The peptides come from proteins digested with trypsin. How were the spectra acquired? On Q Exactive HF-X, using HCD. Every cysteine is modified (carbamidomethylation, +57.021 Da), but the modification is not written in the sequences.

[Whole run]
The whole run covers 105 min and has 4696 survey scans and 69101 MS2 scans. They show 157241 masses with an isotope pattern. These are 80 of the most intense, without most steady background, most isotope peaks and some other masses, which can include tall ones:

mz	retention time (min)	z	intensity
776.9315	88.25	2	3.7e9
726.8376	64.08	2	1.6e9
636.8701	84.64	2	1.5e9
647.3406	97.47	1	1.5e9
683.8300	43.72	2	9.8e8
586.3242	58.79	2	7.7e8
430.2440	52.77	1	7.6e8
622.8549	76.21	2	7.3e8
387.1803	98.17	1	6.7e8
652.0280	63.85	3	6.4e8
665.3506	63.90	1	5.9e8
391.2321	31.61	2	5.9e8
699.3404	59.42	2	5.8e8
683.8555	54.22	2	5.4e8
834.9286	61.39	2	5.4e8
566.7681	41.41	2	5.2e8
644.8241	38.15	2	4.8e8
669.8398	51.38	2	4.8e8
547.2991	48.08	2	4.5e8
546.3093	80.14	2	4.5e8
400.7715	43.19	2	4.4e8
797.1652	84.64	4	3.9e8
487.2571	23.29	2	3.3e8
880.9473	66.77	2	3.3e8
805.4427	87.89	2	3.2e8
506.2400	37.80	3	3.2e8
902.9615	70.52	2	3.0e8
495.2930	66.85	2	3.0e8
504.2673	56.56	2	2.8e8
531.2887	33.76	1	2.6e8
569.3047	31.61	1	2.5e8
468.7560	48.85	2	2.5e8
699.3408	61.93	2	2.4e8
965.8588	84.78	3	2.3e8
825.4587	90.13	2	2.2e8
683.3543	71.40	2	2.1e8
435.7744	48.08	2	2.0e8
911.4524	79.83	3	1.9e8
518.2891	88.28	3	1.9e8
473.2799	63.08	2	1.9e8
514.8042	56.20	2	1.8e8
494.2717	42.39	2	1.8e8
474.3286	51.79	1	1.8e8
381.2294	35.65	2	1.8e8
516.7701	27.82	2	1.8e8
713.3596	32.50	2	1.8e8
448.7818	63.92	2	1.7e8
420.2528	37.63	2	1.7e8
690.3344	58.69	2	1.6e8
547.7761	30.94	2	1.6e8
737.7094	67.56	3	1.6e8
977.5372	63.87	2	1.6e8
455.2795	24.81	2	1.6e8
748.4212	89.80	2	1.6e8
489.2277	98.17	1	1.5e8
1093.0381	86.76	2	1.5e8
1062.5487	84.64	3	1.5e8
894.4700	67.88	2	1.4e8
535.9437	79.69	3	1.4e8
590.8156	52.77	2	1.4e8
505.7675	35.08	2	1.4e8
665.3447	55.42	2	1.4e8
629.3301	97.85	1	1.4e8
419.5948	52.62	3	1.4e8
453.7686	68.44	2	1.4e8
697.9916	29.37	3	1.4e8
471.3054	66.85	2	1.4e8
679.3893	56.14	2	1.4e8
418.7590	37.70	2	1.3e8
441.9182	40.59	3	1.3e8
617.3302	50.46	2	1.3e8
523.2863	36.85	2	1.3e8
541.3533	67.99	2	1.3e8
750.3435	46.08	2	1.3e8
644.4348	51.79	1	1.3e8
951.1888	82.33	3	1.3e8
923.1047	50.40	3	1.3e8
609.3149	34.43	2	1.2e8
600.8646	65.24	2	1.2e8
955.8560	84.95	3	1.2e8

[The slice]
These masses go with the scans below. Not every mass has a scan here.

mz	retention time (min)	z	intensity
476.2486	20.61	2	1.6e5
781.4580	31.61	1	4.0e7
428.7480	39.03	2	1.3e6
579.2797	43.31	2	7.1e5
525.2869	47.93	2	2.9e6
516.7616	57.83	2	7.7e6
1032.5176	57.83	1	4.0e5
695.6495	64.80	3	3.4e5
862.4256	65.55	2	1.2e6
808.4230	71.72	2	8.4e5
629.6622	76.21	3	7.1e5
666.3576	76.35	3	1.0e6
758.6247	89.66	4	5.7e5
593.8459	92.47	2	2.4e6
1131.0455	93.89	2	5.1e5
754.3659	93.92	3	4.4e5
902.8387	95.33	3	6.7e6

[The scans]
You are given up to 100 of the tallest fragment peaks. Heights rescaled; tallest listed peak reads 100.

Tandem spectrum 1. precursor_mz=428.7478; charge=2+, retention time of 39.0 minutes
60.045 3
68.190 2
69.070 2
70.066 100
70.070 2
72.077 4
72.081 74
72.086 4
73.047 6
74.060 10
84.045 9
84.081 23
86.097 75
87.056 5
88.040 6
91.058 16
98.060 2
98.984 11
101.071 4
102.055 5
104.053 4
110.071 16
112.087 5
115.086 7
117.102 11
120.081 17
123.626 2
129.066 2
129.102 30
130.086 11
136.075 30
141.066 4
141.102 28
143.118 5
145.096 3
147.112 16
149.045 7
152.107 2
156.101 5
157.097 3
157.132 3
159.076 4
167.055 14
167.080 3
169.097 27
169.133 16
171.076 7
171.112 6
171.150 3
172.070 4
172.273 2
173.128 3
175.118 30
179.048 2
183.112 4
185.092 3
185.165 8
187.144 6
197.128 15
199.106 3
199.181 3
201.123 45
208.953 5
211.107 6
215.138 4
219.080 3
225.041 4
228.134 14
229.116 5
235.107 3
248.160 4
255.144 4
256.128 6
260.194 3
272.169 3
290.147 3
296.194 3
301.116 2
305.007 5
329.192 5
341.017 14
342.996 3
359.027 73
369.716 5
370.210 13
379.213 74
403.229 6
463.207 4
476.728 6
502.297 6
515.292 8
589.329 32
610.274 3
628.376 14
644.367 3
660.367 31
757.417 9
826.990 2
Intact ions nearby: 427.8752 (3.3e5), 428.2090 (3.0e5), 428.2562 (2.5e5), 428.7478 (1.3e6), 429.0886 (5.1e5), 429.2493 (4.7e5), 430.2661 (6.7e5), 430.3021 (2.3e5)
Top hit: VPASVLDR (99%)
Peak identities: 175.118 [y1], 290.147 [y2], 403.229 [y3], 502.297 [y4], 589.329 [y5], 660.367 [y6], 757.417 [y7], 379.213 [y7^2+], 197.128 [b2], 370.210 [y7-H2O^2+], 169.133 [a2], 141.066 [internal AS-H2O], 141.102 [internal PA-CO], 159.076 [internal AS], 169.097 [internal PA], 201.123 [internal LD-CO], 229.116 [internal LD], 256.128 [internal PAS], 60.045 [imm S], 70.066 [imm P], 72.081 [imm V], 86.097 [imm L/I], 88.040 [imm D], 112.087 [imm R-NH3]

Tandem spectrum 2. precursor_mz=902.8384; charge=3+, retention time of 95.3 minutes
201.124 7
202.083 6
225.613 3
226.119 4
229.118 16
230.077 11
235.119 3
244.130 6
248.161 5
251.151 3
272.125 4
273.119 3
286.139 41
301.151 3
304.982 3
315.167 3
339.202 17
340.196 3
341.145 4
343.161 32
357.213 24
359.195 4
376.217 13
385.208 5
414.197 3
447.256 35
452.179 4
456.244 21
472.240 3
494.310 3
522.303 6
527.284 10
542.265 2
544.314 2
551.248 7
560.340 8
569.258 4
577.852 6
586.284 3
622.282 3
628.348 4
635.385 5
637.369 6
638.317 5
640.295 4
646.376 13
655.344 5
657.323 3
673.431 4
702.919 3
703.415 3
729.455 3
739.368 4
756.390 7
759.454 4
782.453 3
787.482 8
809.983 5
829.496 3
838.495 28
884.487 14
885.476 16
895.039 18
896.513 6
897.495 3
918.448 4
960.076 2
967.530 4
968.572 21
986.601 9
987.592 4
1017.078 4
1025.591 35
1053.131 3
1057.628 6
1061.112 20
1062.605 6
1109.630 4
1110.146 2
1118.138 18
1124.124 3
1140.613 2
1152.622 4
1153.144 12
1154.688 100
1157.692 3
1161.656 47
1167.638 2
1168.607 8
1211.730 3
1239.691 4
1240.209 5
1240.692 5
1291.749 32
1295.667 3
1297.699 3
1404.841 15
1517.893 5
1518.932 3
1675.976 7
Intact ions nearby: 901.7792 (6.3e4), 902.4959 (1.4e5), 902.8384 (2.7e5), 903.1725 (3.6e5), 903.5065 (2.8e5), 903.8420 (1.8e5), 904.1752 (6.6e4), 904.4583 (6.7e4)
Top hit: LDGVSNANFLGTIIHPAGSISQLLLR (99%)
Peak identities: 729.455 [y6], 986.601 [y9], 1057.628 [y10], 1154.688 [y11], 577.852 [y11^2+], 1291.749 [y12], 646.376 [y12^2+], 1404.841 [y13], 702.919 [y13^2+], 759.454 [y14^2+], 809.983 [y15^2+], 1675.976 [y16], 838.495 [y16^2+], 895.039 [y17^2+], 968.572 [y18^2+], 1025.591 [y19^2+], 1061.112 [y20^2+], 1118.138 [y21^2+], 1161.656 [y22^2+], 1239.691 [y24^2+], 229.118 [b2], 286.139 [b3], 385.208 [b4], 472.240 [b5], 586.284 [b6], 657.323 [b7], 637.369 [y12-H2O^2+], 829.496 [y16-H2O^2+], 1017.078 [y19-NH3^2+], 1109.630 [y21-NH3^2+], 1153.144 [y22-NH3^2+], 569.258 [b6-NH3], 640.295 [b7-NH3], 201.124 [a2], 357.213 [a4], 202.083 [internal SN], 226.119 [internal PAG], 235.119 [internal HP], 244.130 [internal GVS], 251.151 [internal IH], 272.125 [internal DGV], 273.119 [internal SNA], 301.151 [internal VSN], 703.415 [y13^2+ iso1]

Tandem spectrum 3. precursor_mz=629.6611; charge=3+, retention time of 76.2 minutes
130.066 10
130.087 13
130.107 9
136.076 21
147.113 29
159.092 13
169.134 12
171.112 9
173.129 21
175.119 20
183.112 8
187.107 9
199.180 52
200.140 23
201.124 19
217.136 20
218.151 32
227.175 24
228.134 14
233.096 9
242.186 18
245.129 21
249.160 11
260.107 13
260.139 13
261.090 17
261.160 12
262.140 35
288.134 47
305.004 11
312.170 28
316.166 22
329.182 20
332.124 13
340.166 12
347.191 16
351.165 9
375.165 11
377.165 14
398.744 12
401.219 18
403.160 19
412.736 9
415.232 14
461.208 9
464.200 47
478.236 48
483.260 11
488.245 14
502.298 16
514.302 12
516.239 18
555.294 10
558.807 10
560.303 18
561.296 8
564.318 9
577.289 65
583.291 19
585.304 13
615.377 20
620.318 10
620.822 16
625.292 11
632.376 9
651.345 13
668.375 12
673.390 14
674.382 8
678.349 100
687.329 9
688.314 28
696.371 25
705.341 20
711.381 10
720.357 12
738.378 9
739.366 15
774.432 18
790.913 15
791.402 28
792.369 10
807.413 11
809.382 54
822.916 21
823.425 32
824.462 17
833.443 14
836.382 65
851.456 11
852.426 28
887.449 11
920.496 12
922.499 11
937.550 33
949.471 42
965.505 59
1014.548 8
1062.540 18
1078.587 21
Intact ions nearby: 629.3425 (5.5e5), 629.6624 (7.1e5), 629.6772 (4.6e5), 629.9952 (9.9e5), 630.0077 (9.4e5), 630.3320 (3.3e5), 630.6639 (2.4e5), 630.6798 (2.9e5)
Top hit: ILEAHSSLNLMTVMEAK (99%)
Peak identities: 147.113 [y1], 218.151 [y2], 347.191 [y3], 478.236 [y4], 678.349 [y6], 809.382 [y7], 887.449 [y16^2+], 227.175 [b2], 564.318 [b5], 651.345 [b6], 738.378 [b7], 851.456 [b8], 965.505 [b9], 483.260 [b9^2+], 1078.587 [b10], 130.087 [y1-NH3], 200.140 [y2-H2O], 201.124 [y2-NH3], 329.182 [y3-H2O], 461.208 [y4-NH3], 792.369 [y7-NH3], 720.357 [b7-H2O], 833.443 [b8-H2O], 696.371 [b13-H2O^2+], 199.180 [a2]

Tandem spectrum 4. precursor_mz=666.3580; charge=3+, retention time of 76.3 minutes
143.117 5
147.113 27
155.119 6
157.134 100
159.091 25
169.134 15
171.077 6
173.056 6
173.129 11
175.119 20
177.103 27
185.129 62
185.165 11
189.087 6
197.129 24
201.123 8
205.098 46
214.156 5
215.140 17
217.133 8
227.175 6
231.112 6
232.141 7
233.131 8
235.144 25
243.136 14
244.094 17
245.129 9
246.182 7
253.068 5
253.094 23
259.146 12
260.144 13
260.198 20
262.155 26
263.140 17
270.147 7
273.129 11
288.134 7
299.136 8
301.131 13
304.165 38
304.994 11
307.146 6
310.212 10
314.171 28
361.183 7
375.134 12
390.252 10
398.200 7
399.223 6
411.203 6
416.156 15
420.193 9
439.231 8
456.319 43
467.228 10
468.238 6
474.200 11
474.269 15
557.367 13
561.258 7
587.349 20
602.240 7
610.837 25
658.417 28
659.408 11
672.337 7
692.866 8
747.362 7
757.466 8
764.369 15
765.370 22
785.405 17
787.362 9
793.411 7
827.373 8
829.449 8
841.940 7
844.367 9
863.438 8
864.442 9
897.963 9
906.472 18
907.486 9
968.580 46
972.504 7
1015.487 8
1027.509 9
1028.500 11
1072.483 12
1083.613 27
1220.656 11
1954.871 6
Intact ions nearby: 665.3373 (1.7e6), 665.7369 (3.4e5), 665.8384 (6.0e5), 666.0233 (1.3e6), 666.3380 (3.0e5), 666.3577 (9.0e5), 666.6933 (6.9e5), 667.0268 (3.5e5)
Top hit: ALELWYHDPNVTTPVLK at M+1 (99%)
Peak identities: 147.113 [y1], 260.198 [y2], 456.319 [y4], 557.367 [y5], 658.417 [y6], 968.580 [y9], 1083.613 [y10], 1220.656 [y11], 610.837 [y11^2+], 785.405 [y13^2+], 906.472 [y15^2+], 185.129 [b2], 314.171 [b3], 897.963 [y15-NH3^2+], 157.134 [a2], 310.212 [internal PVL], 399.223 [internal VTTP], 416.156 [internal YHD], 602.240 [internal WYHD], 159.091 [imm W]

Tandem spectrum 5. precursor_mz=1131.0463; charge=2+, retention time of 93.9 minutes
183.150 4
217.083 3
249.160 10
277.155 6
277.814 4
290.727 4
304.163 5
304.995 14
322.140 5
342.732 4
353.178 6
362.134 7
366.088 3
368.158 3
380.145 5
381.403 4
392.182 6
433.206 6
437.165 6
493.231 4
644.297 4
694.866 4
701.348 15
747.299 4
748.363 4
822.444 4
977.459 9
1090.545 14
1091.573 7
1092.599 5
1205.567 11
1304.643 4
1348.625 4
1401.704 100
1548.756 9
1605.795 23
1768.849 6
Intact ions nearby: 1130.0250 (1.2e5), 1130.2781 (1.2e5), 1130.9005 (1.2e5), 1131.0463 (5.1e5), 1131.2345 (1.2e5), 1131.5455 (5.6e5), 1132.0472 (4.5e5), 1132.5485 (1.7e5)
Top hit: LYDTYGFPVDLTQLMAEER (99%)
Peak identities: 304.163 [y2], 433.206 [y3], 748.363 [y6], 977.459 [y8], 1090.545 [y9], 1205.567 [y10], 1304.643 [y11], 1401.704 [y12], 701.348 [y12^2+], 1548.756 [y13], 1605.795 [y14], 1768.849 [y15], 277.155 [b2], 392.182 [b3], 493.231 [b4], 249.160 [a2], 217.083 [internal DT], 322.140 [internal TYG], 362.134 [internal YDT-H2O], 368.158 [internal YGF], 380.145 [internal YDT], 437.165 [internal DTYG]

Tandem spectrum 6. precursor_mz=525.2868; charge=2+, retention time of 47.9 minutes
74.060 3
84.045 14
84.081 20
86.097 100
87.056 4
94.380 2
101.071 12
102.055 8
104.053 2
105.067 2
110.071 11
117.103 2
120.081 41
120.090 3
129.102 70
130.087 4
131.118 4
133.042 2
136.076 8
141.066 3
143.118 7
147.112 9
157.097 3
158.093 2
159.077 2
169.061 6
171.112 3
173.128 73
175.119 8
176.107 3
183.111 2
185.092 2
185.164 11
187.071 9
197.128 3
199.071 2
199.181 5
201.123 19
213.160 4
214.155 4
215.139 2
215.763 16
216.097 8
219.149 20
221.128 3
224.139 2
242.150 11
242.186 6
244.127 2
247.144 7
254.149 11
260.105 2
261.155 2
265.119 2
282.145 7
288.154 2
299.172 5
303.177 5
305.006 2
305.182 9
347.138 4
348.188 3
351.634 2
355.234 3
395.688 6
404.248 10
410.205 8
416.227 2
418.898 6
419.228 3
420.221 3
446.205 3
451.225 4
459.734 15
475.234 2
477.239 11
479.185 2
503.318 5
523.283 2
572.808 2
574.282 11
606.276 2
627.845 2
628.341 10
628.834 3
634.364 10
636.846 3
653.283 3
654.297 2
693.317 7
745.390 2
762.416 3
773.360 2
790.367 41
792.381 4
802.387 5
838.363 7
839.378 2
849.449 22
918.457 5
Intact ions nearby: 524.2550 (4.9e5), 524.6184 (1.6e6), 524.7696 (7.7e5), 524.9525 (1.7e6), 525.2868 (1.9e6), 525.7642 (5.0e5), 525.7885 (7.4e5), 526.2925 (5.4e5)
Top hit: SLSQMVVGTK (99%)
Peak identities: 147.112 [y1], 305.182 [y3], 404.248 [y4], 503.318 [y5], 634.364 [y6], 762.416 [y7], 849.449 [y8], 201.123 [b2], 288.154 [b3], 745.390 [b7], 129.102 [y1-H2O], 130.087 [y1-NH3], 416.227 [y8-H2O^2+], 183.111 [b2-H2O], 173.128 [a2], 347.138 [internal SQM], 446.205 [internal SQMV], 74.060 [imm T], 84.045 [imm Q-NH3], 84.081 [imm K-NH3], 86.097 [imm L/I], 101.071 [imm Q], 104.053 [imm M]

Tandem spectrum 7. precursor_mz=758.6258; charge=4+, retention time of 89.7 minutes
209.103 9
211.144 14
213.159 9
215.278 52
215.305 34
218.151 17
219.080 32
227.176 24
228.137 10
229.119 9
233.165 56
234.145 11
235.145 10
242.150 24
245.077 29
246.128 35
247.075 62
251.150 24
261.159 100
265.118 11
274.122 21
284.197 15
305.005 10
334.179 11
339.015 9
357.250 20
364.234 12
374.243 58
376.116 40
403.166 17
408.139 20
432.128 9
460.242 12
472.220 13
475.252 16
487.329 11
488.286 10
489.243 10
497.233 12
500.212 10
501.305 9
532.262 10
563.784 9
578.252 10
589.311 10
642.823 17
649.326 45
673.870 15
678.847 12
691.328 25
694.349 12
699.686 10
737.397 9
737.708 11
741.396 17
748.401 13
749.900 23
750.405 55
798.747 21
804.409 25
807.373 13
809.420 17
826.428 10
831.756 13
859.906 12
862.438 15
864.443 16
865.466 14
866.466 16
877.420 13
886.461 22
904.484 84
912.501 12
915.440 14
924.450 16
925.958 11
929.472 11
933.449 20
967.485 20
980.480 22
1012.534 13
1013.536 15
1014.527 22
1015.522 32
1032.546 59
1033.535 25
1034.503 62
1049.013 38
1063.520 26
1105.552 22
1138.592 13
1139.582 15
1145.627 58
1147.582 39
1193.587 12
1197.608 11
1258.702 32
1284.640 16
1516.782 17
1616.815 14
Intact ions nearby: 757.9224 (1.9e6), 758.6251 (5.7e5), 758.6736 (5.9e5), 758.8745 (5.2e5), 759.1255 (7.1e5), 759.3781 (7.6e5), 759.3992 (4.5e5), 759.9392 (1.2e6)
Top hit: MDEYVALLHLQTFDAHLTELTDEQAK (99%)
Peak identities: 218.151 [y2], 475.252 [y4], 691.328 [y6], 804.409 [y7], 933.449 [y8], 1034.503 [y9], 1147.582 [y10], 1284.640 [y11], 642.823 [y11^2+], 859.906 [y15^2+], 980.480 [y17^2+], 1049.013 [y18^2+], 699.686 [y18^3+], 1105.552 [y19^2+], 1197.608 [y21^2+], 798.747 [y21^3+], 831.756 [y22^3+], 967.485 [y25^3+], 247.075 [b2], 376.116 [b3], 915.440 [y8-H2O], 219.080 [a2], 284.197 [internal VAL], 364.234 [internal LLH], 408.139 [internal DEY]

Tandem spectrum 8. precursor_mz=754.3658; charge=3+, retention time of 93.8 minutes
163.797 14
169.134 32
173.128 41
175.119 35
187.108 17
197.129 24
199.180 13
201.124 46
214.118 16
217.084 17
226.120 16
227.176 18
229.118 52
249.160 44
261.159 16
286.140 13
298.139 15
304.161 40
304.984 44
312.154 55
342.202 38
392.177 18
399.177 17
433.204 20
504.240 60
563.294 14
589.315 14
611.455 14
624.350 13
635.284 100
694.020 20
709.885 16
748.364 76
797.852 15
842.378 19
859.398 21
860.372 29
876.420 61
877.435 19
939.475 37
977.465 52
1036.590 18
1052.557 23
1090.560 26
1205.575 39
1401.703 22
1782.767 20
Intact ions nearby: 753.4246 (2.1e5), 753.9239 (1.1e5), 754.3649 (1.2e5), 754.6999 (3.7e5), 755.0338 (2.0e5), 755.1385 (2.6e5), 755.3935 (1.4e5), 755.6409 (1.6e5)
The same neutral mass as scan 5, in a different charge state and at about the same time. The peaks in common include that scan's b3, y2, y3, y6, y8, y9, y10 and y12.
Top hit: LYDTYGFPVDLTQLMAEER (98%)
Peak identities: 175.119 [y1], 304.161 [y2], 433.204 [y3], 504.240 [y4], 635.284 [y5], 748.364 [y6], 876.420 [y7], 977.465 [y8], 1090.560 [y9], 1205.575 [y10], 1401.703 [y12], 392.177 [b3], 860.372 [b7], 859.398 [y7-NH3], 842.378 [b7-H2O], 249.160 [a2], 169.134 [internal PV-CO], 197.129 [internal PV], 201.124 [internal DL-CO], 217.084 [internal DT], 229.118 [internal DL], 312.154 [internal PVD]

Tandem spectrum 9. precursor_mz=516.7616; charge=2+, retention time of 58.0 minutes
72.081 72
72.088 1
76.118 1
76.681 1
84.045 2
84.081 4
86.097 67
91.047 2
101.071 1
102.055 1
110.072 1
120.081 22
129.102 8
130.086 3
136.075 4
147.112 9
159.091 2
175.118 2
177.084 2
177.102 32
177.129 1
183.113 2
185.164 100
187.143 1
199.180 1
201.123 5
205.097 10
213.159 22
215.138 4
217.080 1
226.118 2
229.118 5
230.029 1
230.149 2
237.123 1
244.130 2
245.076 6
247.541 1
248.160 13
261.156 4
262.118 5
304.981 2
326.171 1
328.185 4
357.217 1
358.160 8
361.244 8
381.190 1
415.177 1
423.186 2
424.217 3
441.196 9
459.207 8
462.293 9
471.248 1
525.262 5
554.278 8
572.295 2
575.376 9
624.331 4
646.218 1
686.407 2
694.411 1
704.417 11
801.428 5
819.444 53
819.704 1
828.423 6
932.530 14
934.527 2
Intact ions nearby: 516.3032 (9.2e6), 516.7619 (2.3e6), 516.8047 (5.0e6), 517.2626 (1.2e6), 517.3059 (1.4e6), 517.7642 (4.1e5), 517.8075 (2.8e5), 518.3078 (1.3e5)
Top hit: GFGFVTYNK (99%)
Peak identities: 147.112 [y1], 261.156 [y2], 424.217 [y3], 525.262 [y4], 624.331 [y5], 828.423 [y7], 205.097 [b2], 262.118 [b3], 129.102 [y1-H2O], 130.086 [y1-NH3], 244.130 [y2-NH3], 177.102 [a2], 72.081 [imm V], 84.081 [imm K-NH3], 120.081 [imm F], 136.075 [imm Y]
Looks chimeric with: VLDELTLTK/2 at m/z 516.30, with 213.159 [b2], 248.160 [y2], 328.185 [b3], 361.244 [y3], 462.293 [y4], 575.376 [y5], 704.417 [y6], 819.444 [y7], 932.530 [y8]

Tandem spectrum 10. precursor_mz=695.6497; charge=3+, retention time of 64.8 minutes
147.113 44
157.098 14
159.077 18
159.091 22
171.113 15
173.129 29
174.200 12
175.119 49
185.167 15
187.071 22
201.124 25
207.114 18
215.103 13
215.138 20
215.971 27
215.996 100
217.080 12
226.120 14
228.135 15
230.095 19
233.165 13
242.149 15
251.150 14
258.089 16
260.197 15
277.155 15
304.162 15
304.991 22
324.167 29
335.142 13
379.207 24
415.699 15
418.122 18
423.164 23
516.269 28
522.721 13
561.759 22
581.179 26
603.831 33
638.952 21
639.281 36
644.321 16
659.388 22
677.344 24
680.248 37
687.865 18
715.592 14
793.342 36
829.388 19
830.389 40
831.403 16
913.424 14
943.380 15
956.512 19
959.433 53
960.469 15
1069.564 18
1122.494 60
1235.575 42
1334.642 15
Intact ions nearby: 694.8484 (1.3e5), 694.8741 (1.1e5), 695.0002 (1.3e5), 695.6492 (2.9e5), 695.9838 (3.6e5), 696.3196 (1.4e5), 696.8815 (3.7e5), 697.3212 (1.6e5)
Top hit: GIPCCYVLYEGEQHGFR (99%)
Peak identities: 175.119 [y1], 379.207 [y3], 516.269 [y4], 644.321 [y5], 830.389 [y7], 415.699 [y7^2+], 959.433 [y8], 1122.494 [y9], 561.759 [y9^2+], 1235.575 [y10], 1334.642 [y11], 829.388 [y13^2+], 171.113 [b2], 418.122 [internal PCC], 680.248 [internal PCCYV]

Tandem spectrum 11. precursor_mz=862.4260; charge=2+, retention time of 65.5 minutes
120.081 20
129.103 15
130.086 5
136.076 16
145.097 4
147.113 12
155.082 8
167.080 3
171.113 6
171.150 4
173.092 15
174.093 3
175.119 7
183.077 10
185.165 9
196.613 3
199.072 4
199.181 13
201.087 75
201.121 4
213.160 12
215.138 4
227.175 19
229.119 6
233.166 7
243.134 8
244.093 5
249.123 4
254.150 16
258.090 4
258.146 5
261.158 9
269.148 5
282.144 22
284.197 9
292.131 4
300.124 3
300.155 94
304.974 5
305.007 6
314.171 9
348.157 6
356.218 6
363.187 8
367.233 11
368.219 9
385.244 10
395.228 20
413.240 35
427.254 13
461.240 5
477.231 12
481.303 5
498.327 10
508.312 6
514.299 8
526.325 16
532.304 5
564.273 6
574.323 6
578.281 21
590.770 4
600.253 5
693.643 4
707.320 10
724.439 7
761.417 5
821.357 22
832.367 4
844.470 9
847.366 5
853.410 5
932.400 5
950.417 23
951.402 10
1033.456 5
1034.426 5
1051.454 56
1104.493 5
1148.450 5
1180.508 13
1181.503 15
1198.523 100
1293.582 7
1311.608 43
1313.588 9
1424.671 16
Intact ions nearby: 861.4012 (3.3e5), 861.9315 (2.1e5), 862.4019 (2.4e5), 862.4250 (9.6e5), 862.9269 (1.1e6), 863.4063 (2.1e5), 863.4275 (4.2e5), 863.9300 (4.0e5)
Top hit: EAVLLFTENETNSEK (99%)
Peak identities: 147.113 [y1], 363.187 [y3], 477.231 [y4], 578.281 [y5], 707.320 [y6], 821.357 [y7], 1051.454 [y9], 1198.523 [y10], 1311.608 [y11], 201.087 [b2], 300.155 [b3], 413.240 [b4], 526.325 [b5], 129.103 [y1-H2O], 130.086 [y1-NH3], 258.146 [y2-H2O], 932.400 [y8-H2O], 1034.426 [y9-NH3], 1180.508 [y10-H2O], 1181.503 [y10-NH3], 183.077 [b2-H2O], 282.144 [b3-H2O], 395.228 [b4-H2O], 508.312 [b5-H2O], 173.092 [a2], 385.244 [a4], 498.327 [a5], 853.410 [prec-H2O^2+], 171.113 [internal AV], 185.165 [internal VL-CO], 199.181 [internal LL-CO], 213.160 [internal VL], 227.175 [internal LL], 233.166 [internal LF-CO], 244.093 [internal EN], 249.123 [internal FT], 261.158 [internal LF], 284.197 [internal AVL], 120.081 [imm F]

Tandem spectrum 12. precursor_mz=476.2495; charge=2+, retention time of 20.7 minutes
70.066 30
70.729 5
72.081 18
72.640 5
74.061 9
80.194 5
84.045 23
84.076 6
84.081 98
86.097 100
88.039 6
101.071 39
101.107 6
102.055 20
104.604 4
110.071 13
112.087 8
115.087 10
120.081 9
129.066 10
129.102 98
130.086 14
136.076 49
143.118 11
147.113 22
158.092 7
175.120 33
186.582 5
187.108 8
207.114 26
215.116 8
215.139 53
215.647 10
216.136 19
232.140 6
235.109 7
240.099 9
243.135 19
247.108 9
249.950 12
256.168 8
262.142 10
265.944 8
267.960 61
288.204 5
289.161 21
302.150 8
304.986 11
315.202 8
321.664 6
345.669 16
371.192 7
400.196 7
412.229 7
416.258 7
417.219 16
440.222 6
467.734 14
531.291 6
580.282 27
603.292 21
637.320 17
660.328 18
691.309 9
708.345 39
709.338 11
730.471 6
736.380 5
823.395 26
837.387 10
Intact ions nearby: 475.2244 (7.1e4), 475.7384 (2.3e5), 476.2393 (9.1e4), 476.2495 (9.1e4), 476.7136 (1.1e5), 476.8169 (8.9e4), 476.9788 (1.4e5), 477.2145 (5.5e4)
Top hit: KYEDQIR (95%)
Peak identities: 175.120 [y1], 288.204 [y2], 416.258 [y3], 531.291 [y4], 660.328 [y5], 823.395 [y6], 158.092 [y1-NH3], 321.664 [y5-H2O^2+], 101.107 [a1], 467.734 [prec-NH3^2+], 84.045 [imm E-H2O], 84.081 [imm K-NH3], 86.097 [imm L/I], 88.039 [imm D], 101.071 [imm Q], 102.055 [imm E], 112.087 [imm R-NH3], 136.076 [imm Y]

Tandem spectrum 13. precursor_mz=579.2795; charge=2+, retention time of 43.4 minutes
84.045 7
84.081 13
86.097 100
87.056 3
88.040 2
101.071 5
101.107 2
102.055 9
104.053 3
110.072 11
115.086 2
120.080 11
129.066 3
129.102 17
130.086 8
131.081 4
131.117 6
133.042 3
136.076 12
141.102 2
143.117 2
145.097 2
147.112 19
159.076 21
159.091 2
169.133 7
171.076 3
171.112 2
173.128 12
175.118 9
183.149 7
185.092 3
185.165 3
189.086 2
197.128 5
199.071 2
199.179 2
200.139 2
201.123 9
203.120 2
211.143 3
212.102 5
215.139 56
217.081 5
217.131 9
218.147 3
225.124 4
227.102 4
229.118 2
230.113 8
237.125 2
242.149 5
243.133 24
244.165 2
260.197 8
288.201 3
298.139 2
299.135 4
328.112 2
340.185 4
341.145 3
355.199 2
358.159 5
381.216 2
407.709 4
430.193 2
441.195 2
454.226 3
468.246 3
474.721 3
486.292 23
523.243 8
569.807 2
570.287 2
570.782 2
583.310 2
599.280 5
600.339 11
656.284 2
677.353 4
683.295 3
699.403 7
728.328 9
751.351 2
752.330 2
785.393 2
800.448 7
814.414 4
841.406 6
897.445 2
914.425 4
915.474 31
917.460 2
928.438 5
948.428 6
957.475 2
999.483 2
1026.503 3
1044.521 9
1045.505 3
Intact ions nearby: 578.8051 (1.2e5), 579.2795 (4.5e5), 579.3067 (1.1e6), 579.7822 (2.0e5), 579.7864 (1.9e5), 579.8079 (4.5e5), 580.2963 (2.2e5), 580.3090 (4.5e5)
Top hit: TGASIEMSYAK (99%)
Peak identities: 147.112 [y1], 218.147 [y2], 381.216 [y3], 468.246 [y4], 599.280 [y5], 728.328 [y6], 841.406 [y7], 928.438 [y8], 999.483 [y9], 159.076 [b2], 230.113 [b3], 129.102 [y1-H2O], 130.086 [y1-NH3], 200.139 [y2-H2O], 201.123 [y2-NH3], 212.102 [b3-H2O], 299.135 [b4-H2O], 131.081 [a2], 84.045 [imm E-H2O], 84.081 [imm K-NH3], 86.097 [imm L/I], 101.107 [imm K], 102.055 [imm E], 104.053 [imm M], 136.076 [imm Y]

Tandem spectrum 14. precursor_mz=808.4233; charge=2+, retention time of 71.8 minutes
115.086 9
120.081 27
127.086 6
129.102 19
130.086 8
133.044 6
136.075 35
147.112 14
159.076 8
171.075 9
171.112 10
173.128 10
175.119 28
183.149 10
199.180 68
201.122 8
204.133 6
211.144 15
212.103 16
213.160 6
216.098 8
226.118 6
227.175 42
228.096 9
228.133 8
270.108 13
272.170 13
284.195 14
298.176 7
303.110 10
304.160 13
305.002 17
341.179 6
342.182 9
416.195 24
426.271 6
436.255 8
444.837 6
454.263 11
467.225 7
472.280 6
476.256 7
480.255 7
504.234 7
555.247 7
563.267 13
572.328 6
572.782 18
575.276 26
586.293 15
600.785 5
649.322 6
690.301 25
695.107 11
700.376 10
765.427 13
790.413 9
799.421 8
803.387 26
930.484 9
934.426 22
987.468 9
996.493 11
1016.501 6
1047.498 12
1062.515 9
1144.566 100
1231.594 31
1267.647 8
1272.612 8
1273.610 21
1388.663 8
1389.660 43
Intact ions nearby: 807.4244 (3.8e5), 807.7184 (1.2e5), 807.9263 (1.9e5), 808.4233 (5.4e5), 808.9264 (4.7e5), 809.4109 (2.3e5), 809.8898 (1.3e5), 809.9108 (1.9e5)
Top hit: ILGTSPLMIDAAEER (99%)
Peak identities: 175.119 [y1], 304.160 [y2], 504.234 [y4], 575.276 [y5], 690.301 [y6], 803.387 [y7], 934.426 [y8], 1047.498 [y9], 1144.566 [y10], 572.782 [y10^2+], 1231.594 [y11], 1389.660 [y13], 227.175 [b2], 284.195 [b3], 472.280 [b5], 454.263 [b5-H2O], 199.180 [a2], 799.421 [prec-H2O^2+], 159.076 [internal GT], 171.112 [internal LG], 183.149 [internal PL-CO], 211.144 [internal PL], 298.176 [internal SPL], 342.182 [internal PLM]

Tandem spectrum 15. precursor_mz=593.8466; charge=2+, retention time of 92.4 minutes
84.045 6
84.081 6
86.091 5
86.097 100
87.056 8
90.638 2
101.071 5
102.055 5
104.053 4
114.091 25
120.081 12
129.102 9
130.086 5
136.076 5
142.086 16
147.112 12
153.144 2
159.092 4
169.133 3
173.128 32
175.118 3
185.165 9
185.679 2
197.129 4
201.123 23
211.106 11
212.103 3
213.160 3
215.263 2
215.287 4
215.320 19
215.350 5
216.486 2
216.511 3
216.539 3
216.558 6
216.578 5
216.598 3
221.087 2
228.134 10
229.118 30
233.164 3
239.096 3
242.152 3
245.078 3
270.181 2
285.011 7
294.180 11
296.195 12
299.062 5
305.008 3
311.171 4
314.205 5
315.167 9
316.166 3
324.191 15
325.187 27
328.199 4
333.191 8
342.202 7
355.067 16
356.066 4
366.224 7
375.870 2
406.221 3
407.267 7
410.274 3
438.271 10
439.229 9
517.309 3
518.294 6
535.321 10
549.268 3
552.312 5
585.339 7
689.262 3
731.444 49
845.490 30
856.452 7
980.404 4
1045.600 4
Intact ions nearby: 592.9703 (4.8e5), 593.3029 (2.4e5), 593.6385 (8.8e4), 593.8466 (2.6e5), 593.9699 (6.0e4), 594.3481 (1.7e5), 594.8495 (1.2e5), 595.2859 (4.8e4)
Top hit: [Acetyl]-VSLNPVQIFK (98%)
Peak identities: 147.112 [y1], 294.180 [y2], 407.267 [y3], 535.321 [y4], 731.444 [y6], 366.224 [y6^2+], 845.490 [y7], 1045.600 [y9], 142.086 [b1], 229.118 [b2], 342.202 [b3], 129.102 [y1-H2O], 130.086 [y1-NH3], 517.309 [y4-H2O], 518.294 [y4-NH3], 211.106 [b2-H2O], 324.191 [b3-H2O], 114.091 [a1], 201.123 [a2], 314.205 [a3], 169.133 [internal PV-CO], 197.129 [internal PV], 212.103 [internal NP], 228.134 [internal LN], 242.152 [internal QI], 311.171 [internal NPV], 315.167 [internal SLN], 325.187 [internal LNP], 438.271 [internal PVQI], 439.229 [internal NPVQ], 585.339 [internal PVQIF], 84.045 [imm Q-NH3], 84.081 [imm K-NH3], 86.097 [imm L/I], 87.056 [imm N], 101.071 [imm Q], 120.081 [imm F]

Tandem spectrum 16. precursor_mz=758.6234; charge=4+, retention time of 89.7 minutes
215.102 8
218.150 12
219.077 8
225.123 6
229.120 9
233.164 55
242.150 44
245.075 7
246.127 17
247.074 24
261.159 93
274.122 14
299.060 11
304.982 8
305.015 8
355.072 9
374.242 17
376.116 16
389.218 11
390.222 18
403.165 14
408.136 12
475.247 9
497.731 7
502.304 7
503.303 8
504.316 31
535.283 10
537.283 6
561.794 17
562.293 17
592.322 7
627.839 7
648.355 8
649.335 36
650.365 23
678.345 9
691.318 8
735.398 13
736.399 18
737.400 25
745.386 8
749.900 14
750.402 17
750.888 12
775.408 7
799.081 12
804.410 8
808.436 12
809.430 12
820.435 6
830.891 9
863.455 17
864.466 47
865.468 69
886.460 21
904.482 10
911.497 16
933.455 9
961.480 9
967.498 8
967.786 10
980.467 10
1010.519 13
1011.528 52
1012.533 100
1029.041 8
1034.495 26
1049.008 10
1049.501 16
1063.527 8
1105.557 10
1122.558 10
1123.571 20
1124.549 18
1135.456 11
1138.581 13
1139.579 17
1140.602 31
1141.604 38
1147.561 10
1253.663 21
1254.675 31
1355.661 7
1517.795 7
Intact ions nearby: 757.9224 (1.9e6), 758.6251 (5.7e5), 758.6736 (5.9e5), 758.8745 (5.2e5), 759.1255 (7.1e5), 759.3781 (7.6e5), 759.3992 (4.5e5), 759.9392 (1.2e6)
Same precursor as scan 7 and at about the same time. Shared peaks include scan 7's y6, y7, y8, y9, y17^2+, y18^2+, y19^2+ and y25^3+.
Top hit: MDEYVALLHLQTFDAHLTELTDEQAK (90%)
Peak identities: 218.150 [y2], 475.247 [y4], 691.318 [y6], 804.410 [y7], 933.455 [y8], 1034.495 [y9], 1355.661 [y12], 678.345 [y12^2+], 980.467 [y17^2+], 1049.008 [y18^2+], 1105.557 [y19^2+], 967.498 [y25^3+], 247.074 [b2], 376.116 [b3], 229.120 [y4-H2O^2+], 219.077 [a2], 1049.501 [y18^2+ iso1]

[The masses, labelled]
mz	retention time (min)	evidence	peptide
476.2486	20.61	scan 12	KYEDQIR
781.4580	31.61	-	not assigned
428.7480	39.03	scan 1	VPASVLDR
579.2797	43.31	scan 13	TGASIEMSYAK
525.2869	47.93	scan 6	SLSQMVVGTK
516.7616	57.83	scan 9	GFGFVTYNK
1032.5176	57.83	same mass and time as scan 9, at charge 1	GFGFVTYNK
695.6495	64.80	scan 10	GIPCCYVLYEGEQHGFR
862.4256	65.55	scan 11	EAVLLFTENETNSEK
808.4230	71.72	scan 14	ILGTSPLMIDAAEER
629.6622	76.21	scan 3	ILEAHSSLNLMTVMEAK
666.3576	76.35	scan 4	ALELWYHDPNVTTPVLK at M+1
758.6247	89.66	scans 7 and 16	MDEYVALLHLQTFDAHLTELTDEQAK
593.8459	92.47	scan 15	[Acetyl]-VSLNPVQIFK
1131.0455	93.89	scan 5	LYDTYGFPVDLTQLMAEER
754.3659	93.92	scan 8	LYDTYGFPVDLTQLMAEER
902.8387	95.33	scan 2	LDGVSNANFLGTIIHPAGSISQLLLR